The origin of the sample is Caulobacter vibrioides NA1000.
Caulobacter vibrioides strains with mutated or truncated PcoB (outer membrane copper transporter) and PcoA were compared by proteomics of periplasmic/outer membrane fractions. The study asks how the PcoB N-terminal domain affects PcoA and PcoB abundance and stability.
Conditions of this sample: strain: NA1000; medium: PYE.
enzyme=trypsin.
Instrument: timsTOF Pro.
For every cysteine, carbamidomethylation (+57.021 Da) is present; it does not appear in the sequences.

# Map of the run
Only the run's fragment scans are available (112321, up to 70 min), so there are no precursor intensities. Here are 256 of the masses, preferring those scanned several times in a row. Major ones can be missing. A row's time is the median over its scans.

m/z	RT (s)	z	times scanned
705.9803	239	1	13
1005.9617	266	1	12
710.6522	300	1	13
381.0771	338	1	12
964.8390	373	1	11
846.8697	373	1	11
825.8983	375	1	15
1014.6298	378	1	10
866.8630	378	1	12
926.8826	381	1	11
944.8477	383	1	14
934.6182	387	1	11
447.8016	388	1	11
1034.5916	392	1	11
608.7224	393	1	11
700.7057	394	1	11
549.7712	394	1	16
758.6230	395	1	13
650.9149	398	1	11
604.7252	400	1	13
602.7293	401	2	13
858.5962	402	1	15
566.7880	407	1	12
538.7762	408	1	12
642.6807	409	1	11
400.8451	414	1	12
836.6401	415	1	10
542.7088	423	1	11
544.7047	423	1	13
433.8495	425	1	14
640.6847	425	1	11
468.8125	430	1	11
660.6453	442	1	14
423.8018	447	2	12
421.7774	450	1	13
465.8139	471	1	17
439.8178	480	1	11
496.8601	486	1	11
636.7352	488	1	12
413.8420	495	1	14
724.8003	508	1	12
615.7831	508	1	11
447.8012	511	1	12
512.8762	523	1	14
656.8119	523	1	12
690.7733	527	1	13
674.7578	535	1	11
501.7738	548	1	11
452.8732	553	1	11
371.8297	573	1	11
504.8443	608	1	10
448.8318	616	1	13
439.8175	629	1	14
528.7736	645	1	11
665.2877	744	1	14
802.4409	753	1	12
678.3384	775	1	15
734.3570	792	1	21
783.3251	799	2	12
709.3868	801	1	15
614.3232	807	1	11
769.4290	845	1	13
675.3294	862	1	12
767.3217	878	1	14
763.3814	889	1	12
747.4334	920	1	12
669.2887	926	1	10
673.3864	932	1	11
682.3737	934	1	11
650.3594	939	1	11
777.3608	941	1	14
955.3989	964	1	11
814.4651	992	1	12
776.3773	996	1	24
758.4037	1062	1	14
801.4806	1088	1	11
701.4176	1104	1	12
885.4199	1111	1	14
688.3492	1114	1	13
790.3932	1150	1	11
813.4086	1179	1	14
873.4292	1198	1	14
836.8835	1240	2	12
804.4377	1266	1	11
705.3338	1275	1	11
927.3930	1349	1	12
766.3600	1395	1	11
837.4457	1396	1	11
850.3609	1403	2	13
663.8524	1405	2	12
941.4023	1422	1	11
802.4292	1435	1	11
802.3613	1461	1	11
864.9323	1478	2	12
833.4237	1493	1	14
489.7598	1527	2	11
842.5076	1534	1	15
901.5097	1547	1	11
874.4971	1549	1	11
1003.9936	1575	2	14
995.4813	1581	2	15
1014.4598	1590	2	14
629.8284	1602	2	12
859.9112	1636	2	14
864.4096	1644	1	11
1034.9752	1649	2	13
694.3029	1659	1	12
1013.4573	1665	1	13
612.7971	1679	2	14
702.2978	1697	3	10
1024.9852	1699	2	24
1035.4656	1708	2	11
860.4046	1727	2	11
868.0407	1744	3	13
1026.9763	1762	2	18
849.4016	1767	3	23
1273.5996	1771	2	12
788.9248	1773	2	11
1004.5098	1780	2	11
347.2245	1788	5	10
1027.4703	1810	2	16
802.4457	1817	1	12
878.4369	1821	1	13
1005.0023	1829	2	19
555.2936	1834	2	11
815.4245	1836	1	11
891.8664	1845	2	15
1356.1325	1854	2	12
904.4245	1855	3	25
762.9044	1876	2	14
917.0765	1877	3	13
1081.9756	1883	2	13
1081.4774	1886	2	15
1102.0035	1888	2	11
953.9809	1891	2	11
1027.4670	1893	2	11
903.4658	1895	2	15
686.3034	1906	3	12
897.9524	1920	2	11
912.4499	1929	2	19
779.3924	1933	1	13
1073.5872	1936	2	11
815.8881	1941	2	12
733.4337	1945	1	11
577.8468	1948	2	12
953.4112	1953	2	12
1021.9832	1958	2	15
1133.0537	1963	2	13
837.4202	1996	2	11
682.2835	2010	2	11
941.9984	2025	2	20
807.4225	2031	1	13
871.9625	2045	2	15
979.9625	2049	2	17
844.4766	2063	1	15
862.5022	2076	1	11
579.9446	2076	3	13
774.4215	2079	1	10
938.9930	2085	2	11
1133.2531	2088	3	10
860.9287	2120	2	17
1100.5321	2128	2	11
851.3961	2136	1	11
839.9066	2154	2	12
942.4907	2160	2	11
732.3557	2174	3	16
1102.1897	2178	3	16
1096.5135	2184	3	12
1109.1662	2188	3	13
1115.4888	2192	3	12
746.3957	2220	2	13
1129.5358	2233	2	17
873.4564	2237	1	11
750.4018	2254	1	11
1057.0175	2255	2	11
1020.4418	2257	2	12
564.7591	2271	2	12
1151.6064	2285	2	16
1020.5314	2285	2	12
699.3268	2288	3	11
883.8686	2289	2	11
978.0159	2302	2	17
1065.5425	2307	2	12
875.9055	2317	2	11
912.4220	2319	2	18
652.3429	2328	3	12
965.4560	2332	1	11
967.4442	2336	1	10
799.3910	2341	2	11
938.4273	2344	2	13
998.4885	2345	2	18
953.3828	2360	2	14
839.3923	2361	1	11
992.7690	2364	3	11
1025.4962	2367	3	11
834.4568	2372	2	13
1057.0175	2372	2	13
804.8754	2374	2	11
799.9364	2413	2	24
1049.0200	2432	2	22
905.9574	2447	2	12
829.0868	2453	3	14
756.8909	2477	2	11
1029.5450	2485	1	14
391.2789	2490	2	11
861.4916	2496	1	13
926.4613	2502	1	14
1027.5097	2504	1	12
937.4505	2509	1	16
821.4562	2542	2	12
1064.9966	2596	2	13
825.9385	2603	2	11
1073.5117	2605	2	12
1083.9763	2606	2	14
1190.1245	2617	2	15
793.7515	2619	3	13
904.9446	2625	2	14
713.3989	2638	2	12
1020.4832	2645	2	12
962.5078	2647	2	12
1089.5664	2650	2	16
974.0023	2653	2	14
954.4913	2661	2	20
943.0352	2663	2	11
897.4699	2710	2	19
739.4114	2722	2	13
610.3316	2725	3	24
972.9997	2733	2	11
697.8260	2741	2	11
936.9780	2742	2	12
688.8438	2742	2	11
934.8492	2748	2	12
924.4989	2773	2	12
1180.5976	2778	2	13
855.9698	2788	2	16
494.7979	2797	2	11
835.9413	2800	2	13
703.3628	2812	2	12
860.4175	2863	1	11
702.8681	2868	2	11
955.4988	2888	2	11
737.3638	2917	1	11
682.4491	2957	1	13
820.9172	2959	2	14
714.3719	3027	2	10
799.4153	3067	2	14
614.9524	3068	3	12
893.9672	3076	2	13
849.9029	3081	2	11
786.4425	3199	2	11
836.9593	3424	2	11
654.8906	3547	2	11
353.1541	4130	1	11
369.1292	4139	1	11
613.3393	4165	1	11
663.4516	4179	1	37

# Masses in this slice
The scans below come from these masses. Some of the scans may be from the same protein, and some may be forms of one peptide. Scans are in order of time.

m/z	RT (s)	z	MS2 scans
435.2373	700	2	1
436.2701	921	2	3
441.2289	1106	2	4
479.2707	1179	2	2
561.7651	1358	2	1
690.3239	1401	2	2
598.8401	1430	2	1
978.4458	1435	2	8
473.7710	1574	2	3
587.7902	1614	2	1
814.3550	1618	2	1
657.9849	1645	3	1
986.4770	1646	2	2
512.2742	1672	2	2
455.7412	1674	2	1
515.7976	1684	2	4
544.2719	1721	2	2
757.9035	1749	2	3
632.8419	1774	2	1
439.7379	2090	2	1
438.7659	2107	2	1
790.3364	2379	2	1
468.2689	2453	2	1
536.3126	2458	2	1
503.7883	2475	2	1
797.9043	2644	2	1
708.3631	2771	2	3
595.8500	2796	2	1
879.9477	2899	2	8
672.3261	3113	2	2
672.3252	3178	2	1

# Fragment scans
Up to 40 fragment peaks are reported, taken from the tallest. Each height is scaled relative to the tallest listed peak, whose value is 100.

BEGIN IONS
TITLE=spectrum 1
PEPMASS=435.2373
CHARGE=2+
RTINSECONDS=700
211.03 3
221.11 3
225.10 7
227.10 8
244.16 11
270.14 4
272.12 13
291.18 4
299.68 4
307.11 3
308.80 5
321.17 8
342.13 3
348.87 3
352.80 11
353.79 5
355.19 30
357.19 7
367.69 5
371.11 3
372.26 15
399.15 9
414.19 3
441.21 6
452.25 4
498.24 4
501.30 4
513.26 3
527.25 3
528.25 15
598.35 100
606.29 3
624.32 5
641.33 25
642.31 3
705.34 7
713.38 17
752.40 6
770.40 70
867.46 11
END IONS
Best match: VGDPEKPK (secure)
From: HerA helicase-related ATPase (CCNA_00088, A0A0H3C2P9)
Ions assigned: 227.10 = PE internal, 244.16 = y2, 272.12 = b3, 299.68 = y5 2+, 342.13 = DPE internal, 355.19 = PEK internal, 357.19 = y6 2+, 372.26 = y3, 399.15 = GDPE internal, 452.25 = PEKP internal, 501.30 = y4, 598.35 = y5, 713.38 = y6, 770.40 = y7

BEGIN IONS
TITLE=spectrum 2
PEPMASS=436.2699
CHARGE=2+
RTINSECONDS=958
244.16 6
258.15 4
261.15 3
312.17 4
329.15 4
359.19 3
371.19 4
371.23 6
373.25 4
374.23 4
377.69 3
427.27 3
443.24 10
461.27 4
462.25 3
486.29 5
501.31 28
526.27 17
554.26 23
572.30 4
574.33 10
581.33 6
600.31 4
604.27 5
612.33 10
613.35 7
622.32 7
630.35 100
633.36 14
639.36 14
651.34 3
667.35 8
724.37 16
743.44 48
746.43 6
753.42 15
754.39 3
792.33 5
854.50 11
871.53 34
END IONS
Best match: KIEQVVR (probable)
From: HerA helicase-related ATPase (CCNA_00088, A0A0H3C2P9)
Ions assigned: 371.19 = IEQ internal, 371.23 = b3, 373.25 = y3, 427.27 = p-H2O 2+, 501.31 = y4, 581.33 = b5-NH3, 612.33 = y5-H2O, 630.35 = y5, 743.44 = y6, 871.53 = p

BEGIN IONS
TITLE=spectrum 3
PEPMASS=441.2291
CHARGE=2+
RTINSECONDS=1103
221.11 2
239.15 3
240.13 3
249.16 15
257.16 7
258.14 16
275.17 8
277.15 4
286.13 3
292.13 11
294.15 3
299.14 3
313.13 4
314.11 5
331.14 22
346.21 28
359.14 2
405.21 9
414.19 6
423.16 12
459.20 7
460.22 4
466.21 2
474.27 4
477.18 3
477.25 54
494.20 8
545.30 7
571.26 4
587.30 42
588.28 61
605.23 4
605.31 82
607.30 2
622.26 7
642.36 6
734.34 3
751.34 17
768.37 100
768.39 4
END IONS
Best match: LYQMAQK (secure)
From: Adenosylhomocysteinase (ahcY, Q9ABH0)
Ions assigned: 249.16 = a2, 257.16 = y2-H2O, 258.14 = y2-NH3, 275.17 = y2, 277.15 = b2, 292.13 = YQ internal, 331.14 = QMA internal, 346.21 = y3, 405.21 = b3, 459.20 = QMAQ internal, 460.22 = y4-NH3, 477.25 = y4, 494.20 = YQMA internal, 588.28 = y5-NH3, 605.31 = y5, 607.30 = b5, 751.34 = y6-NH3, 768.37 = y6

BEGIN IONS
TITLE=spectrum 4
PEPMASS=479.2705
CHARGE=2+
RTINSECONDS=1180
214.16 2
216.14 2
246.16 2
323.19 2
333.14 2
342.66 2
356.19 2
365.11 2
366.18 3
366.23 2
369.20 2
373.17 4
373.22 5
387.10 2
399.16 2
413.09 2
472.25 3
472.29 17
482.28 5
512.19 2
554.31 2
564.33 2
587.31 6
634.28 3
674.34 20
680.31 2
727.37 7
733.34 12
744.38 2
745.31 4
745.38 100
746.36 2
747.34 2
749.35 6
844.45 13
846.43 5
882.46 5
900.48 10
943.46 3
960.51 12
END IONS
Best match: IVASDVPTR (secure)
From: protein O-GlcNAc transferase (CCNA_01164, A0A0H3C799)
Ions assigned: 373.17 = VASD internal, 373.22 = y3, 472.29 = y4, 587.31 = y5, 674.34 = y6, 727.37 = y7-H2O, 745.38 = y7, 844.45 = y8

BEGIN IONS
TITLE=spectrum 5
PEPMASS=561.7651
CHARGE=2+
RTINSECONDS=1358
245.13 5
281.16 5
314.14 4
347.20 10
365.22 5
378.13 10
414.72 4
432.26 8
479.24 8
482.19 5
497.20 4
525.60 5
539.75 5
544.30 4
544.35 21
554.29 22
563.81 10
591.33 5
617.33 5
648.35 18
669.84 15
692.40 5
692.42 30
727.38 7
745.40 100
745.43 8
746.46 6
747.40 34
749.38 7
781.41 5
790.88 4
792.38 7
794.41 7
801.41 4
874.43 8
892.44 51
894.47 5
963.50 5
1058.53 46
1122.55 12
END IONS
Best match: TEM[Oxidation]PGLMATR (secure)
From: Adenosylhomocysteinase (ahcY, Q9ABH0)
Ions assigned: 314.14 = b3-CH4SO, 347.20 = y3, 378.13 = b3, 591.33 = y5, 648.35 = y6, 745.40 = y7, 874.43 = y8-H2O, 892.44 = y8

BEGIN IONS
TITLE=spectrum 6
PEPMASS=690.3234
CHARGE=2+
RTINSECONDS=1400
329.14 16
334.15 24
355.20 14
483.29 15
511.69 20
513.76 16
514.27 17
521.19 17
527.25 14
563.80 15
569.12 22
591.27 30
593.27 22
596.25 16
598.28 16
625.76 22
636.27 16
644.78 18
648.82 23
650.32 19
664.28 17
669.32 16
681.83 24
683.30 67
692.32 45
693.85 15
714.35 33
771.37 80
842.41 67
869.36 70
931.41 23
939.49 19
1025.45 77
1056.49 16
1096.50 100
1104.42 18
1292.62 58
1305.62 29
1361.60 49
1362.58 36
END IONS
Best match: SPVAGVYDTAEDR (secure)
From: HerA helicase-related ATPase (CCNA_00088, A0A0H3C2P9)
Ions assigned: 355.20 = b4, 591.27 = y5, 598.28 = y11 2+, 771.37 = b8-H2O, 869.36 = y7, 1025.45 = y9, 1096.50 = y10, 1292.62 = y12

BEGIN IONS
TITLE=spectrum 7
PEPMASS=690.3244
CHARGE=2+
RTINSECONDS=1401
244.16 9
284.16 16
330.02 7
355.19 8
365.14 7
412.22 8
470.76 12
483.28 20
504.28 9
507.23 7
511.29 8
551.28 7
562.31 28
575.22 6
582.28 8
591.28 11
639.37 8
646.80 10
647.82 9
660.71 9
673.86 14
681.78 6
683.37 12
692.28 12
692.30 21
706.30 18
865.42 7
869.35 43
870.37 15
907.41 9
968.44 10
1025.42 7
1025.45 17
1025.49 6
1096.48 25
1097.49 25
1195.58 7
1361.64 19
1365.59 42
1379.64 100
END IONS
The same precursor as scan 6 and at about the same time. Shared peaks include scan 6's b4, y5, y7, y9 and y10.
Best match: SPVAGVYDTAEDR (secure)
From: HerA helicase-related ATPase (CCNA_00088, A0A0H3C2P9)
Ions assigned: 284.16 = b3, 355.19 = b4, 412.22 = b5, 511.29 = b6, 591.28 = y5, 646.80 = y12 2+, 706.30 = y6, 869.35 = y7, 968.44 = y8, 1025.45 = y9, 1096.48 = y10, 1097.49 = y10 iso1, 1195.58 = y11, 1379.64 = p

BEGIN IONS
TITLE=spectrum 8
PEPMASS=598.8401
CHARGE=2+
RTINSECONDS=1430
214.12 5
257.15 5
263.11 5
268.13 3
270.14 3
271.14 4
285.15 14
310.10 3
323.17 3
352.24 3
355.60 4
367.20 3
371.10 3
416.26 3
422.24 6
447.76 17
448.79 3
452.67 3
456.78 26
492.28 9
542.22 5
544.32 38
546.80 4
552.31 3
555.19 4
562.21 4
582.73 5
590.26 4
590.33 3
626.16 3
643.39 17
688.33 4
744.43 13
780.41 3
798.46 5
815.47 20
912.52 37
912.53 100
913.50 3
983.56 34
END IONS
Best match: NVAPATVGAIQR (secure)
From: HerA helicase-related ATPase (CCNA_00088, A0A0H3C2P9)
Ions assigned: 214.12 = b2, 268.13 = b3-NH3, 285.15 = b3, 416.26 = y3, 447.76 = y9-H2O 2+, 492.28 = y10 2+, 544.32 = y5, 590.33 = p-NH3 2+, 643.39 = y6, 744.43 = y7, 815.47 = y8, 912.53 = y9, 983.56 = y10

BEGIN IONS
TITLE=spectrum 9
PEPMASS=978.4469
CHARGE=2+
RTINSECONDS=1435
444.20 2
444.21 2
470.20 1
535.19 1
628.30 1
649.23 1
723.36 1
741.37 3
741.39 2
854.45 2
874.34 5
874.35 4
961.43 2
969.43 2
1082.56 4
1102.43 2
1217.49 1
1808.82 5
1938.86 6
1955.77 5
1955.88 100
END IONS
Best match: AEKDPSILNNPQNEEEE (secure)
From: Adenosylhomocysteinase (ahcY, Q9ABH0)
Ions assigned: 444.21 = b4, 535.19 = y4, 628.30 = b6, 649.23 = y5, 723.36 = b7-H2O, 741.37 = b7, 854.45 = b8, 874.34 = y7, 969.43 = p-H2O 2+, 1082.56 = b10, 1102.43 = y9, 1808.82 = b16, 1955.88 = p

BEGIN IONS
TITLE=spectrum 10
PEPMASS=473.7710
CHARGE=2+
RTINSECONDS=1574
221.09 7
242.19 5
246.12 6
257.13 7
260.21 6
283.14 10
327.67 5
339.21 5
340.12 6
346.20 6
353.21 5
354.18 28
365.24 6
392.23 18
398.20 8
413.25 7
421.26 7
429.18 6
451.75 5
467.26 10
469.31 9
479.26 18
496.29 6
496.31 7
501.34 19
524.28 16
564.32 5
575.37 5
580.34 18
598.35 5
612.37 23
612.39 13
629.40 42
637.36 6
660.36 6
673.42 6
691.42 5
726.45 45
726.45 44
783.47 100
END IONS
Best match: YGPQQILK (secure)
From: Adenosylhomocysteinase (ahcY, Q9ABH0)
Ions assigned: 221.09 = b2, 242.19 = y2-H2O, 257.13 = QQ internal, 354.18 = PQQ internal, 392.23 = y7 2+, 429.18 = b4-NH3, 501.34 = y4, 612.37 = y5-NH3, 629.40 = y5, 726.45 = y6, 783.47 = y7

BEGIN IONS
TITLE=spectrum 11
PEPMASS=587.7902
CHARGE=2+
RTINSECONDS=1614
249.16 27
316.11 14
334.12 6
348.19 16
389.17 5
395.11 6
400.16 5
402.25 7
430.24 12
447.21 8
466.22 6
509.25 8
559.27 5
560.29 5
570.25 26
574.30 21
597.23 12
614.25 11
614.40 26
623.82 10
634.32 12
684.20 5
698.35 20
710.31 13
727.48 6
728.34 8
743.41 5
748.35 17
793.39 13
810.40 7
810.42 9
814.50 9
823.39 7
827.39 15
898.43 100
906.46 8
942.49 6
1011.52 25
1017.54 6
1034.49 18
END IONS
Best match: YLAEKPGFYS (secure)
From: Adenosylhomocysteinase (ahcY, Q9ABH0)
Ions assigned: 249.16 = a2, 348.19 = b3, 430.24 = KPGF internal, 570.25 = y5, 698.35 = y6, 827.39 = y7, 898.43 = y8, 906.46 = b8, 1011.52 = y9

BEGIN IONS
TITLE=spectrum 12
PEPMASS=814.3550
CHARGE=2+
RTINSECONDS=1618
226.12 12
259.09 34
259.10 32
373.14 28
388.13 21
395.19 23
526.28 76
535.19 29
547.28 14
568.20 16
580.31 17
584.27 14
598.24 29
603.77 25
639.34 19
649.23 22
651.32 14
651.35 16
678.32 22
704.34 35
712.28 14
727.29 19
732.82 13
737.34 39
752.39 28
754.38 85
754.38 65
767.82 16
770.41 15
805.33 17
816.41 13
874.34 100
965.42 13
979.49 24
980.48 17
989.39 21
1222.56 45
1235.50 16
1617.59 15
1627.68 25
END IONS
Against scan 9, the neutral mass is about 328.18 Da lighter. Shared peaks include that scan's y4, y5 and y7. Moved by the same mass: that scan's b10 to 754.38 (b7 here).
Best match: DPSILNNPQNEEEE (probable)
From: Adenosylhomocysteinase (ahcY, Q9ABH0)
Ions assigned: 226.12 = PQ internal, 259.09 = y2-H2O, 388.13 = y3-H2O, 395.19 = b4-H2O, 526.28 = b5, 535.19 = y4, 598.24 = PQNEE internal, 639.34 = PSILNN internal, 649.23 = y5, 727.29 = PQNEEE internal, 737.34 = b7-NH3, 754.38 = b7, 874.34 = y7, 979.49 = b9, 1222.56 = b11

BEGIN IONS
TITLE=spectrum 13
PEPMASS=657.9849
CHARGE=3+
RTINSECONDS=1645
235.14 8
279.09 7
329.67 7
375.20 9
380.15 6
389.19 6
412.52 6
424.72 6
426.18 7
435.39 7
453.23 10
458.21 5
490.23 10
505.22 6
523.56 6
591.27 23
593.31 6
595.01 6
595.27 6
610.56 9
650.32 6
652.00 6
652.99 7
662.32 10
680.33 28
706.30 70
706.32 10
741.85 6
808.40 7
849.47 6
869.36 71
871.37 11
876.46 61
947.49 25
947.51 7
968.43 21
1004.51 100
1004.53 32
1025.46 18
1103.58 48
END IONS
Relative to scan 7, the neutral mass is about 592.30 Da heavier. Shared peaks include that scan's y5, y6, y7, y8 and y9. Shifted by that mass: that scan's b3 to 876.46 (b9 here), b4 to 947.49 (b10 here), b5 to 1004.51 (b11 here), b6 to 1103.58 (b12 here).
Best match: AALHAESPVAGVYDTAEDR (secure)
From: HerA helicase-related ATPase (CCNA_00088, A0A0H3C2P9)
Ions assigned: 380.15 = YDT internal, 426.18 = y7-H2O 2+, 490.23 = y4, 591.27 = y5, 593.31 = b6, 662.32 = b7-H2O, 680.33 = b7, 706.30 = y6, 869.36 = y7, 876.46 = b9, 947.49 = b10, 968.43 = y8, 1004.51 = b11, 1025.46 = y9, 1103.58 = b12

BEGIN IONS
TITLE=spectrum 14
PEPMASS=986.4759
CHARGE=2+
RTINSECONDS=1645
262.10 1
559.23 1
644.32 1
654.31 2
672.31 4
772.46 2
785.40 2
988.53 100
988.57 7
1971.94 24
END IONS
Best match: AALHAESPVAGVYDTAEDR (uncertain)
From: HerA helicase-related ATPase (CCNA_00088, A0A0H3C2P9), if the peptide is right
Ions assigned: 1971.94 = p

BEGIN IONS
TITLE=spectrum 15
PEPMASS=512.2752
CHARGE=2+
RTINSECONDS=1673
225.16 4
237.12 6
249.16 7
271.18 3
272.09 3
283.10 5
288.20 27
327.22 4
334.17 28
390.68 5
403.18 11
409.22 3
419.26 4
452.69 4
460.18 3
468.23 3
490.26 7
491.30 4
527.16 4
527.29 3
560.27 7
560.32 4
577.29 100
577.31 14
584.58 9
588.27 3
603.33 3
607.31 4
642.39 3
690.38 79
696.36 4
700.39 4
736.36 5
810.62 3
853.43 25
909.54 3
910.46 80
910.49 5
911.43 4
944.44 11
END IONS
Best match: IGYISSDLR (secure)
From: protein O-GlcNAc transferase (CCNA_01164, A0A0H3C799)
Ions assigned: 237.12 = y4-NH3 2+, 271.18 = y2-NH3, 288.20 = y2, 334.17 = b3, 490.26 = y4, 560.27 = y5-NH3, 577.29 = y5, 690.38 = y6, 736.36 = b7, 853.43 = y7, 910.46 = y8

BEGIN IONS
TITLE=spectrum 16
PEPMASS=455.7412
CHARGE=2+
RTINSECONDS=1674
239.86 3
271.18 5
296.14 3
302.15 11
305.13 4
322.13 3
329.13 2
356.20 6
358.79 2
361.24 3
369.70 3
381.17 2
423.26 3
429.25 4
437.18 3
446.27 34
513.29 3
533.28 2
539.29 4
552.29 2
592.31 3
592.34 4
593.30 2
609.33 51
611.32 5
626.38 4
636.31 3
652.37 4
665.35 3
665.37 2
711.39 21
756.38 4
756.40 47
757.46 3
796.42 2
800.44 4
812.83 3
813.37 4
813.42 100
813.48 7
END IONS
Best match: PGFYSAIR (secure)
From: Adenosylhomocysteinase (ahcY, Q9ABH0)
Ions assigned: 271.18 = y2-NH3, 302.15 = b3, 369.70 = y6-H2O 2+, 429.25 = y4-NH3, 446.27 = y4, 592.31 = y5-NH3, 609.33 = y5, 756.40 = y6, 813.42 = y7

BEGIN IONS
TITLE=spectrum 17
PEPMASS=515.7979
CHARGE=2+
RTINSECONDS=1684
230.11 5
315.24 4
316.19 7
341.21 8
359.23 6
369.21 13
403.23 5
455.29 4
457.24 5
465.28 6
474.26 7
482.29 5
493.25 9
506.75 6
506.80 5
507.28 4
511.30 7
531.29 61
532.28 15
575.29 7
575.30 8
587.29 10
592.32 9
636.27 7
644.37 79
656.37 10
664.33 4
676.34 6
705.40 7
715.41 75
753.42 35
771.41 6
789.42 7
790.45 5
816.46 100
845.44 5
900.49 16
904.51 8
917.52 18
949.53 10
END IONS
Best match: TLTALGAEVR (secure)
From: Adenosylhomocysteinase (ahcY, Q9ABH0)
Ions assigned: 316.19 = b3, 369.21 = b4-H2O, 403.23 = y3, 457.24 = y4-NH3, 465.28 = y9 2+, 474.26 = y4, 506.80 = p-H2O 2+, 507.28 = p-NH3 2+, 531.29 = y5, 644.37 = y6, 715.41 = y7, 816.46 = y8

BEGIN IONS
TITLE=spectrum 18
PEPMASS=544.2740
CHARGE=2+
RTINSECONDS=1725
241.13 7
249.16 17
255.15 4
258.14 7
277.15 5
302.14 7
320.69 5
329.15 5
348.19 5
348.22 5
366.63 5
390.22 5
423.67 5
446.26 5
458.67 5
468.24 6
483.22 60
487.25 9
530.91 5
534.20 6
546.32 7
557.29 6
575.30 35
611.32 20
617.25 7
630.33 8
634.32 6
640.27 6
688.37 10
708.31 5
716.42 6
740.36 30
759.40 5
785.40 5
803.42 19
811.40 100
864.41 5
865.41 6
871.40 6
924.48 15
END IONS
Relative to scan 11, this peptide measures about 87.03 Da lighter. Recurring here: that scan's b3. Shifted by that mass: that scan's y5 to 483.22 (y4 here), y6 to 611.32 (y5 here), y7 to 740.36 (y6 here), y8 to 811.40 (y7 here), y9 to 924.48 (y8 here).
Best match: YLAEKPGFY (secure)
From: Adenosylhomocysteinase (ahcY, Q9ABH0)
Ions assigned: 249.16 = a2, 277.15 = b2, 329.15 = y2, 348.19 = b3, 483.22 = y4, 611.32 = y5, 740.36 = y6, 759.40 = b7, 811.40 = y7, 924.48 = y8

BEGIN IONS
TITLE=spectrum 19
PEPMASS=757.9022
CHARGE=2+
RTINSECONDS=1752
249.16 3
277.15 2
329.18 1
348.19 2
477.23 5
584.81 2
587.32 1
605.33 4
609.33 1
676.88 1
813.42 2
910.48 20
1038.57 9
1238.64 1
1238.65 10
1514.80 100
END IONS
Relative to scan 11, this peptide measures about 340.22 Da heavier. Shared peaks include scan 11's b3. Shifted by that mass: scan 11's y5 to 910.48 (y8 here), y6 to 1038.57 (y9 here), y8 to 1238.65 (y11 here).
Best match: YLAEKPGFYSAIR (secure)
From: Adenosylhomocysteinase (ahcY, Q9ABH0)
Ions assigned: 249.16 = a2, 277.15 = b2, 329.18 = AEK internal, 348.19 = b3, 477.23 = b4, 587.32 = b5-H2O, 605.33 = b5, 609.33 = y5, 813.42 = y7, 910.48 = y8, 1038.57 = y9, 1238.65 = y11, 1514.80 = p

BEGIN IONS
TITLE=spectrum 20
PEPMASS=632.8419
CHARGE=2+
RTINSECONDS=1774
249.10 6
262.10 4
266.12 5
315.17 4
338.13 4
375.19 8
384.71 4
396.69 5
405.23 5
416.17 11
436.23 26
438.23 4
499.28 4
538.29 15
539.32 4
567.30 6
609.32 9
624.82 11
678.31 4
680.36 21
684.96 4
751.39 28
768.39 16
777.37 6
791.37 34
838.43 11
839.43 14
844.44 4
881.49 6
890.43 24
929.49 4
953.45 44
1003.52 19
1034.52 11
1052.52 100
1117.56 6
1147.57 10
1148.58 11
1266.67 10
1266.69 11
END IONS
Best match: LVVDSAAAYVEK (secure)
From: protein O-GlcNAc transferase (CCNA_01164, A0A0H3C799)
Ions assigned: 538.29 = y4, 567.30 = b6-H2O, 609.32 = y5, 680.36 = y6, 751.39 = y7, 838.43 = y8, 953.45 = y9, 1034.52 = y10-H2O, 1052.52 = y10

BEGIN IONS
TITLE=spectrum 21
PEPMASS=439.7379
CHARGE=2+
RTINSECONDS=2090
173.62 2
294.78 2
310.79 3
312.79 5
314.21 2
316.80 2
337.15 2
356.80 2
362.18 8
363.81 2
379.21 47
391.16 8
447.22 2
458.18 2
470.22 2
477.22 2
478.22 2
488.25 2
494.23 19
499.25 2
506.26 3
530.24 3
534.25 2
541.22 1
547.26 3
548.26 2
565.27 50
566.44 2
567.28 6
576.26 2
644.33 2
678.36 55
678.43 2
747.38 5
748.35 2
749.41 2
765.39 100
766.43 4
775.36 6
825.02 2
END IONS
Best match: ISLADFGR (secure)
From: Adenosylhomocysteinase (ahcY, Q9ABH0)
Ions assigned: 314.21 = b3, 362.18 = y3-NH3, 379.21 = y3, 494.23 = y4, 547.26 = y5-H2O, 565.27 = y5, 678.36 = y6, 747.38 = y7-H2O, 748.35 = y7-NH3, 765.39 = y7

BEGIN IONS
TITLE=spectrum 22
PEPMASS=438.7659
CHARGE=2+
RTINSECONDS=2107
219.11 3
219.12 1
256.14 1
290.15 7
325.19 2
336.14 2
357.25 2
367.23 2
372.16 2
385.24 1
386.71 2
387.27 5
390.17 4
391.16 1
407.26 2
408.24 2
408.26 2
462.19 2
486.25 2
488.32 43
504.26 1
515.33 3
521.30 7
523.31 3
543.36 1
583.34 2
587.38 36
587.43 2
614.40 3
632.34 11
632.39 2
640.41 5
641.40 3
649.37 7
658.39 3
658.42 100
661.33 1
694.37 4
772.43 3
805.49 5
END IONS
Best match: AFAVTLVR (secure)
From: HerA helicase-related ATPase (CCNA_00088, A0A0H3C2P9)
Ions assigned: 219.11 = b2, 290.15 = b3, 385.24 = AVTL internal, 387.27 = y3, 488.32 = y4, 587.38 = y5, 640.41 = y6-H2O, 641.40 = y6-NH3, 658.42 = y6, 805.49 = y7

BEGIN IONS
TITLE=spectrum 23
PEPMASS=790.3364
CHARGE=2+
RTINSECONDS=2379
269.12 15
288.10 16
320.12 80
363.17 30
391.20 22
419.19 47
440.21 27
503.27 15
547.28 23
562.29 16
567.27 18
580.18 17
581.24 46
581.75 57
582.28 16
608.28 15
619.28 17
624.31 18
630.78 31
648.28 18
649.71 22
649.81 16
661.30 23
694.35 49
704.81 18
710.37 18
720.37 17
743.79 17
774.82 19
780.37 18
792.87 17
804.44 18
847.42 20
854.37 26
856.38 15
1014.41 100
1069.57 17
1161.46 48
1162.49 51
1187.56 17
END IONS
Best match: DGFVFCCFNGTQK (secure)
From: protein O-GlcNAc transferase (CCNA_01164, A0A0H3C799)
Ions assigned: 320.12 = b3, 391.20 = a4, 419.19 = b4, 547.28 = y5, 581.24 = y9 2+, 581.75 = y9 2+ iso1, 630.78 = y10 2+, 694.35 = y6, 854.37 = y7, 1014.41 = y8, 1161.46 = y9

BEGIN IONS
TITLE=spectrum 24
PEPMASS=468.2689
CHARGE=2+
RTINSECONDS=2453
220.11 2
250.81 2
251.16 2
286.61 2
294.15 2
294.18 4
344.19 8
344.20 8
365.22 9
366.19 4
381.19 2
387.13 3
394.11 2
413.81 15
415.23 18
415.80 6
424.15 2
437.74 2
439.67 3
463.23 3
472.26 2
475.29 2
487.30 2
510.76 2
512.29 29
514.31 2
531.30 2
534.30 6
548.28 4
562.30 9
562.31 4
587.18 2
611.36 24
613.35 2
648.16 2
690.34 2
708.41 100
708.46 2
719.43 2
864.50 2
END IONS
Best match: AGVPVFAFK (secure)
From: Adenosylhomocysteinase (ahcY, Q9ABH0)
Ions assigned: 294.18 = y2, 344.20 = PVF internal, 365.22 = y3, 415.23 = PVFA internal, 512.29 = y4, 562.30 = PVFAF internal, 611.36 = y5, 708.41 = y6, 864.50 = y8

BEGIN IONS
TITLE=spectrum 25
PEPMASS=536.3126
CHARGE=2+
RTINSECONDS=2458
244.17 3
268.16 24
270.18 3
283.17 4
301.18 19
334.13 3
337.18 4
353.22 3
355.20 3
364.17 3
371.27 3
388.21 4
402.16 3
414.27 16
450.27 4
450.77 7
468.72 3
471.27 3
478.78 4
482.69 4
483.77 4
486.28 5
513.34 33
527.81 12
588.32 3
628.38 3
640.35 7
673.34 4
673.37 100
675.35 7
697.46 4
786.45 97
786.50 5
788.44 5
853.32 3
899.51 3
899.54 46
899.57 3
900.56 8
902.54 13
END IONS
Best match: ATLLCVLGPK (secure)
From: Adenosylhomocysteinase (ahcY, Q9ABH0)
Ions assigned: 244.17 = y2, 268.16 = b3-H2O, 270.18 = VLG internal, 301.18 = y3, 337.18 = y6 2+, 414.27 = y4, 450.27 = y8 2+, 486.28 = LLCV internal, 513.34 = y5, 527.81 = p-NH3 2+, 640.35 = b6-H2O, 673.37 = y6, 786.45 = y7, 899.54 = y8

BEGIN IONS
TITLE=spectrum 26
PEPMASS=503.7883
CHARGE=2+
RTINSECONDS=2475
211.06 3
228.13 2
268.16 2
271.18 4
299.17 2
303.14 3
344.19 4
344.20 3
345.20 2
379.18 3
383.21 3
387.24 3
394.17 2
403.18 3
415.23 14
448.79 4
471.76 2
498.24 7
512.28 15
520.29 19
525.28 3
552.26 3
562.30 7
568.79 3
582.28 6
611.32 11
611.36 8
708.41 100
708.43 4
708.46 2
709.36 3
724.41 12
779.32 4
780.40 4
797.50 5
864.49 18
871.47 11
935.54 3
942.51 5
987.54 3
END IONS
Compared with scan 24, the neutral mass is about 71.04 Da heavier. The peaks in common include that scan's y4, y5, y6 and y8.
Best match: AAGVPVFAFK (secure)
From: Adenosylhomocysteinase (ahcY, Q9ABH0)
Ions assigned: 228.13 = AGV internal, 344.20 = PVF internal, 415.23 = PVFA internal, 512.28 = y4, 562.30 = PVFAF internal, 611.36 = y5, 708.41 = y6, 864.49 = y8, 935.54 = y9

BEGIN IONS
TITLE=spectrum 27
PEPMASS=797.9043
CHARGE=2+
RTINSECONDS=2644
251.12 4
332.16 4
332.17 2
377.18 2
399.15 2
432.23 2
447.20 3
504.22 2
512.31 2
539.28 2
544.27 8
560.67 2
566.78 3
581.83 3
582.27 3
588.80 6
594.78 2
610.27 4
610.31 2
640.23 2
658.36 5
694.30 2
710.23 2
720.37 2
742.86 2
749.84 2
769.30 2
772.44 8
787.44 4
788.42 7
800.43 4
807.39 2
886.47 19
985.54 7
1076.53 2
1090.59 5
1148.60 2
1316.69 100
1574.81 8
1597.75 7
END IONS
Best match: FMPAYVNLGGLQER (probable)
From: protein O-GlcNAc transferase (CCNA_01164, A0A0H3C799)
Ions assigned: 251.12 = a2, 332.16 = PAY internal, 377.18 = YVN internal, 447.20 = b4, 610.27 = b5, 658.36 = PAYVNL internal, 772.44 = y7, 886.47 = y8, 985.54 = y9, 1148.60 = y10, 1316.69 = y12

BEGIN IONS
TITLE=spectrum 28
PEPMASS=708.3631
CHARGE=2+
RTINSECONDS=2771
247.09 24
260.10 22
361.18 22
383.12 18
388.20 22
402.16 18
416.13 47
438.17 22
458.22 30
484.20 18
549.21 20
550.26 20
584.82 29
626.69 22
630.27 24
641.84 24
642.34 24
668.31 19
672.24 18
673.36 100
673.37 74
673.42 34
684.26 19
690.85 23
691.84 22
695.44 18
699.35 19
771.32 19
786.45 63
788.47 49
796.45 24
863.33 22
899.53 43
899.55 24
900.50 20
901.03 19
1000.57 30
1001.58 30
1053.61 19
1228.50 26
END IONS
Compared with scan 25, the neutral mass is about 344.10 Da heavier. Recurring here: that scan's y6, y7 and y8.
Best match: DGGDATLLCVLGPK (favoured)
From: Adenosylhomocysteinase (ahcY, Q9ABH0), if the peptide is right
Ions assigned: 416.13 = b5, 584.82 = y11-H2O 2+, 630.27 = b7, 641.84 = y13-H2O 2+, 642.34 = y13-NH3 2+, 673.37 = y6, 699.35 = p-H2O 2+, 786.45 = y7, 899.53 = y8, 1000.57 = y9, 1053.61 = y10-H2O

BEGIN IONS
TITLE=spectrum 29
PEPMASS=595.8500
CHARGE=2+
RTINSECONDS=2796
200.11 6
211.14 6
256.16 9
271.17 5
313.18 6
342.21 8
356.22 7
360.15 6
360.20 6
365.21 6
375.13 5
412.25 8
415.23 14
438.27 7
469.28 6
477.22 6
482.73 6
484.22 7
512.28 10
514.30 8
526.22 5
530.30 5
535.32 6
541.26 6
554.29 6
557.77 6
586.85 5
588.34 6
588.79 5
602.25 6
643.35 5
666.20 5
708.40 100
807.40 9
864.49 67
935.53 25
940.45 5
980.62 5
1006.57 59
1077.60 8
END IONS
Relative to scan 26, this peptide measures about 184.12 Da heavier. The peaks in common include scan 26's y4, y6, y8 and y9.
Best match: IAAAGVPVFAFK (secure)
From: Adenosylhomocysteinase (ahcY, Q9ABH0)
Ions assigned: 256.16 = b3, 415.23 = PVFA internal, 512.28 = y4, 586.85 = p-H2O 2+, 708.40 = y6, 864.49 = y8, 935.53 = y9, 1006.57 = y10, 1077.60 = y11

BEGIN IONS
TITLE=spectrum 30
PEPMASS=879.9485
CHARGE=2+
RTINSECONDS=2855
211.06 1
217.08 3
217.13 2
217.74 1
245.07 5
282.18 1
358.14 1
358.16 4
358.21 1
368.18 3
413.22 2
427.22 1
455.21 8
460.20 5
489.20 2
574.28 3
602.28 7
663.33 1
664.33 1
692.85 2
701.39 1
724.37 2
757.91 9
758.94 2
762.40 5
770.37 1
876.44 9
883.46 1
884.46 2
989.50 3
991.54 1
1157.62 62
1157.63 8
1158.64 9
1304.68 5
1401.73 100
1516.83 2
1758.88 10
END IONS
Best match: DELPFPAINVNDSVTK (secure)
From: Adenosylhomocysteinase (ahcY, Q9ABH0)
Ions assigned: 217.08 = a2, 245.07 = b2, 282.18 = PAI internal, 358.16 = b3, 413.22 = PFPA internal, 427.22 = a4, 455.21 = b4, 602.28 = b5, 663.33 = y6, 692.85 = y13-NH3 2+, 757.91 = y14 2+, 762.40 = y7, 770.37 = b7, 876.44 = y8, 883.46 = b8, 1157.62 = y11, 1304.68 = y12, 1401.73 = y13, 1758.88 = p

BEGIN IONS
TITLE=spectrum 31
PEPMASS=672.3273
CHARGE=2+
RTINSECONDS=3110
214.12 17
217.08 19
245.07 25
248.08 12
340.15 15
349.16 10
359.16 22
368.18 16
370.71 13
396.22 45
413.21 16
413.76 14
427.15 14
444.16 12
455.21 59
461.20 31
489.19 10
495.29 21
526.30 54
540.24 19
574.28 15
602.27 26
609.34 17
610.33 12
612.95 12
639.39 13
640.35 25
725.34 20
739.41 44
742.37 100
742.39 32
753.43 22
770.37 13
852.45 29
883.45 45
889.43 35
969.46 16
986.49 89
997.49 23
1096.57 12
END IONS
Compared with scan 30, this peptide measures about 415.24 Da lighter. Shared peaks include scan 30's b2, b4, b5, b7 and b8. Shifted by that mass: scan 30's y6 to 248.08 (y2 here), y8 to 461.20 (y4 here), y11 to 742.37 (y7 here), y12 to 889.43 (y8 here), y13 to 986.49 (y9 here).
Best match: DELPFPAINVND (secure)
From: Adenosylhomocysteinase (ahcY, Q9ABH0)
Ions assigned: 214.12 = NV internal, 217.08 = a2, 245.07 = b2, 248.08 = y2, 340.15 = b3-H2O, 396.22 = PAIN internal, 455.21 = b4, 461.20 = y4, 495.29 = PAINV internal, 574.28 = y5, 602.27 = b5, 640.35 = PFPAIN internal, 725.34 = y7-NH3, 742.37 = y7, 770.37 = b7, 883.45 = b8, 889.43 = y8, 969.46 = y9-NH3, 986.49 = y9, 997.49 = b9, 1096.57 = b10

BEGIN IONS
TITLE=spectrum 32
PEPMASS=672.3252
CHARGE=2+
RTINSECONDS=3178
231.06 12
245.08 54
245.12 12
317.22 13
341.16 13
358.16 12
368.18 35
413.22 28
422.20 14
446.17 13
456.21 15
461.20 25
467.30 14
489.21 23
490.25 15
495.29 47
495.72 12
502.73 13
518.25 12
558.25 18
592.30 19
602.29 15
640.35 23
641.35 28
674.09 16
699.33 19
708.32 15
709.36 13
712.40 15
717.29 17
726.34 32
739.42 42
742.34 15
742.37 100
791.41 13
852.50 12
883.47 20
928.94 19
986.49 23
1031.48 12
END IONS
Same precursor as scan 31. The peaks in common include scan 31's b2, b5, b8, y4, y7 and y9.
Best match: DELPFPAINVND (favoured)
From: Adenosylhomocysteinase (ahcY, Q9ABH0), if the peptide is right
Ions assigned: 231.06 = y2-NH3, 245.08 = b2, 358.16 = b3, 413.22 = PFPA internal, 461.20 = y4, 602.29 = b5, 640.35 = PFPAIN internal, 699.33 = b6, 742.37 = y7, 883.47 = b8, 986.49 = y9

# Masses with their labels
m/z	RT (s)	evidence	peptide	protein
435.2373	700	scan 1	VGDPEKPK	HerA helicase-related ATPase (A0A0H3C2P9)
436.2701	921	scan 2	KIEQVVR	HerA helicase-related ATPase (A0A0H3C2P9)
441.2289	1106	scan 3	LYQMAQK	ahcY
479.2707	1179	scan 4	IVASDVPTR	protein O-GlcNAc transferase (A0A0H3C799)
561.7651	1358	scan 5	TEM[Oxidation]PGLMATR	ahcY
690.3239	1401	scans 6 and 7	SPVAGVYDTAEDR	HerA helicase-related ATPase (A0A0H3C2P9)
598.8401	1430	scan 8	NVAPATVGAIQR	HerA helicase-related ATPase (A0A0H3C2P9)
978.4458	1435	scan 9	AEKDPSILNNPQNEEEE	ahcY
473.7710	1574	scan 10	YGPQQILK	ahcY
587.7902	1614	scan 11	YLAEKPGFYS	ahcY
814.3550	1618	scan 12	DPSILNNPQNEEEE	ahcY
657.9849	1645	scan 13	AALHAESPVAGVYDTAEDR	HerA helicase-related ATPase (A0A0H3C2P9)
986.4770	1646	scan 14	AALHAESPVAGVYDTAEDR (uncertain)	HerA helicase-related ATPase (A0A0H3C2P9), if the peptide is right
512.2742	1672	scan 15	IGYISSDLR	protein O-GlcNAc transferase (A0A0H3C799)
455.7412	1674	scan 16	PGFYSAIR	ahcY
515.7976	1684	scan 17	TLTALGAEVR	ahcY
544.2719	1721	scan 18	YLAEKPGFY	ahcY
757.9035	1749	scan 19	YLAEKPGFYSAIR	ahcY
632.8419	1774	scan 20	LVVDSAAAYVEK	protein O-GlcNAc transferase (A0A0H3C799)
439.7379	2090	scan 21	ISLADFGR	ahcY
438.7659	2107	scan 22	AFAVTLVR	HerA helicase-related ATPase (A0A0H3C2P9)
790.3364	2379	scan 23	DGFVFCCFNGTQK	protein O-GlcNAc transferase (A0A0H3C799)
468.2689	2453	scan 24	AGVPVFAFK	ahcY
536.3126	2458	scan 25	ATLLCVLGPK	ahcY
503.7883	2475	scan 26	AAGVPVFAFK	ahcY
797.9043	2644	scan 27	FMPAYVNLGGLQER	protein O-GlcNAc transferase (A0A0H3C799)
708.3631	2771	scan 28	DGGDATLLCVLGPK (uncertain)	ahcY, if the peptide is right
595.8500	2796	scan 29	IAAAGVPVFAFK	ahcY
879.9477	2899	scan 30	DELPFPAINVNDSVTK	ahcY
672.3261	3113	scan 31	DELPFPAINVND	ahcY
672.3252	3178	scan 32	DELPFPAINVND (uncertain)	ahcY, if the peptide is right

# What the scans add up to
- Scans 1, 2, 6, 7, 8, 13 and 22: 6 peptides of HerA helicase-related ATPase (CCNA_00088, A0A0H3C2P9). These scans cover residues 177-188, 256-263, 285-291, 399-417 and 479-486 of its 514 residues. Scan 14 may belong here too.
- Scans 3, 5, 9, 10, 11, 12, 16, 17, 18, 19, 21, 24, 25, 26, 29, 30 and 31: 17 peptides of Adenosylhomocysteinase (ahcY, Q9ABH0). These scans cover residues 9-16, 24-33, 36-43, 63-72, 89-100, 133-159, 168-180 and 197-219 of its 463 residues. Scans 28 and 32 may belong here too.
- Scans 4, 15, 20, 23 and 27: 5 peptides of protein O-GlcNAc transferase (CCNA_01164, A0A0H3C799). These scans cover residues 90-103, 253-261, 404-412, 420-432 and 548-559 of its 672 residues.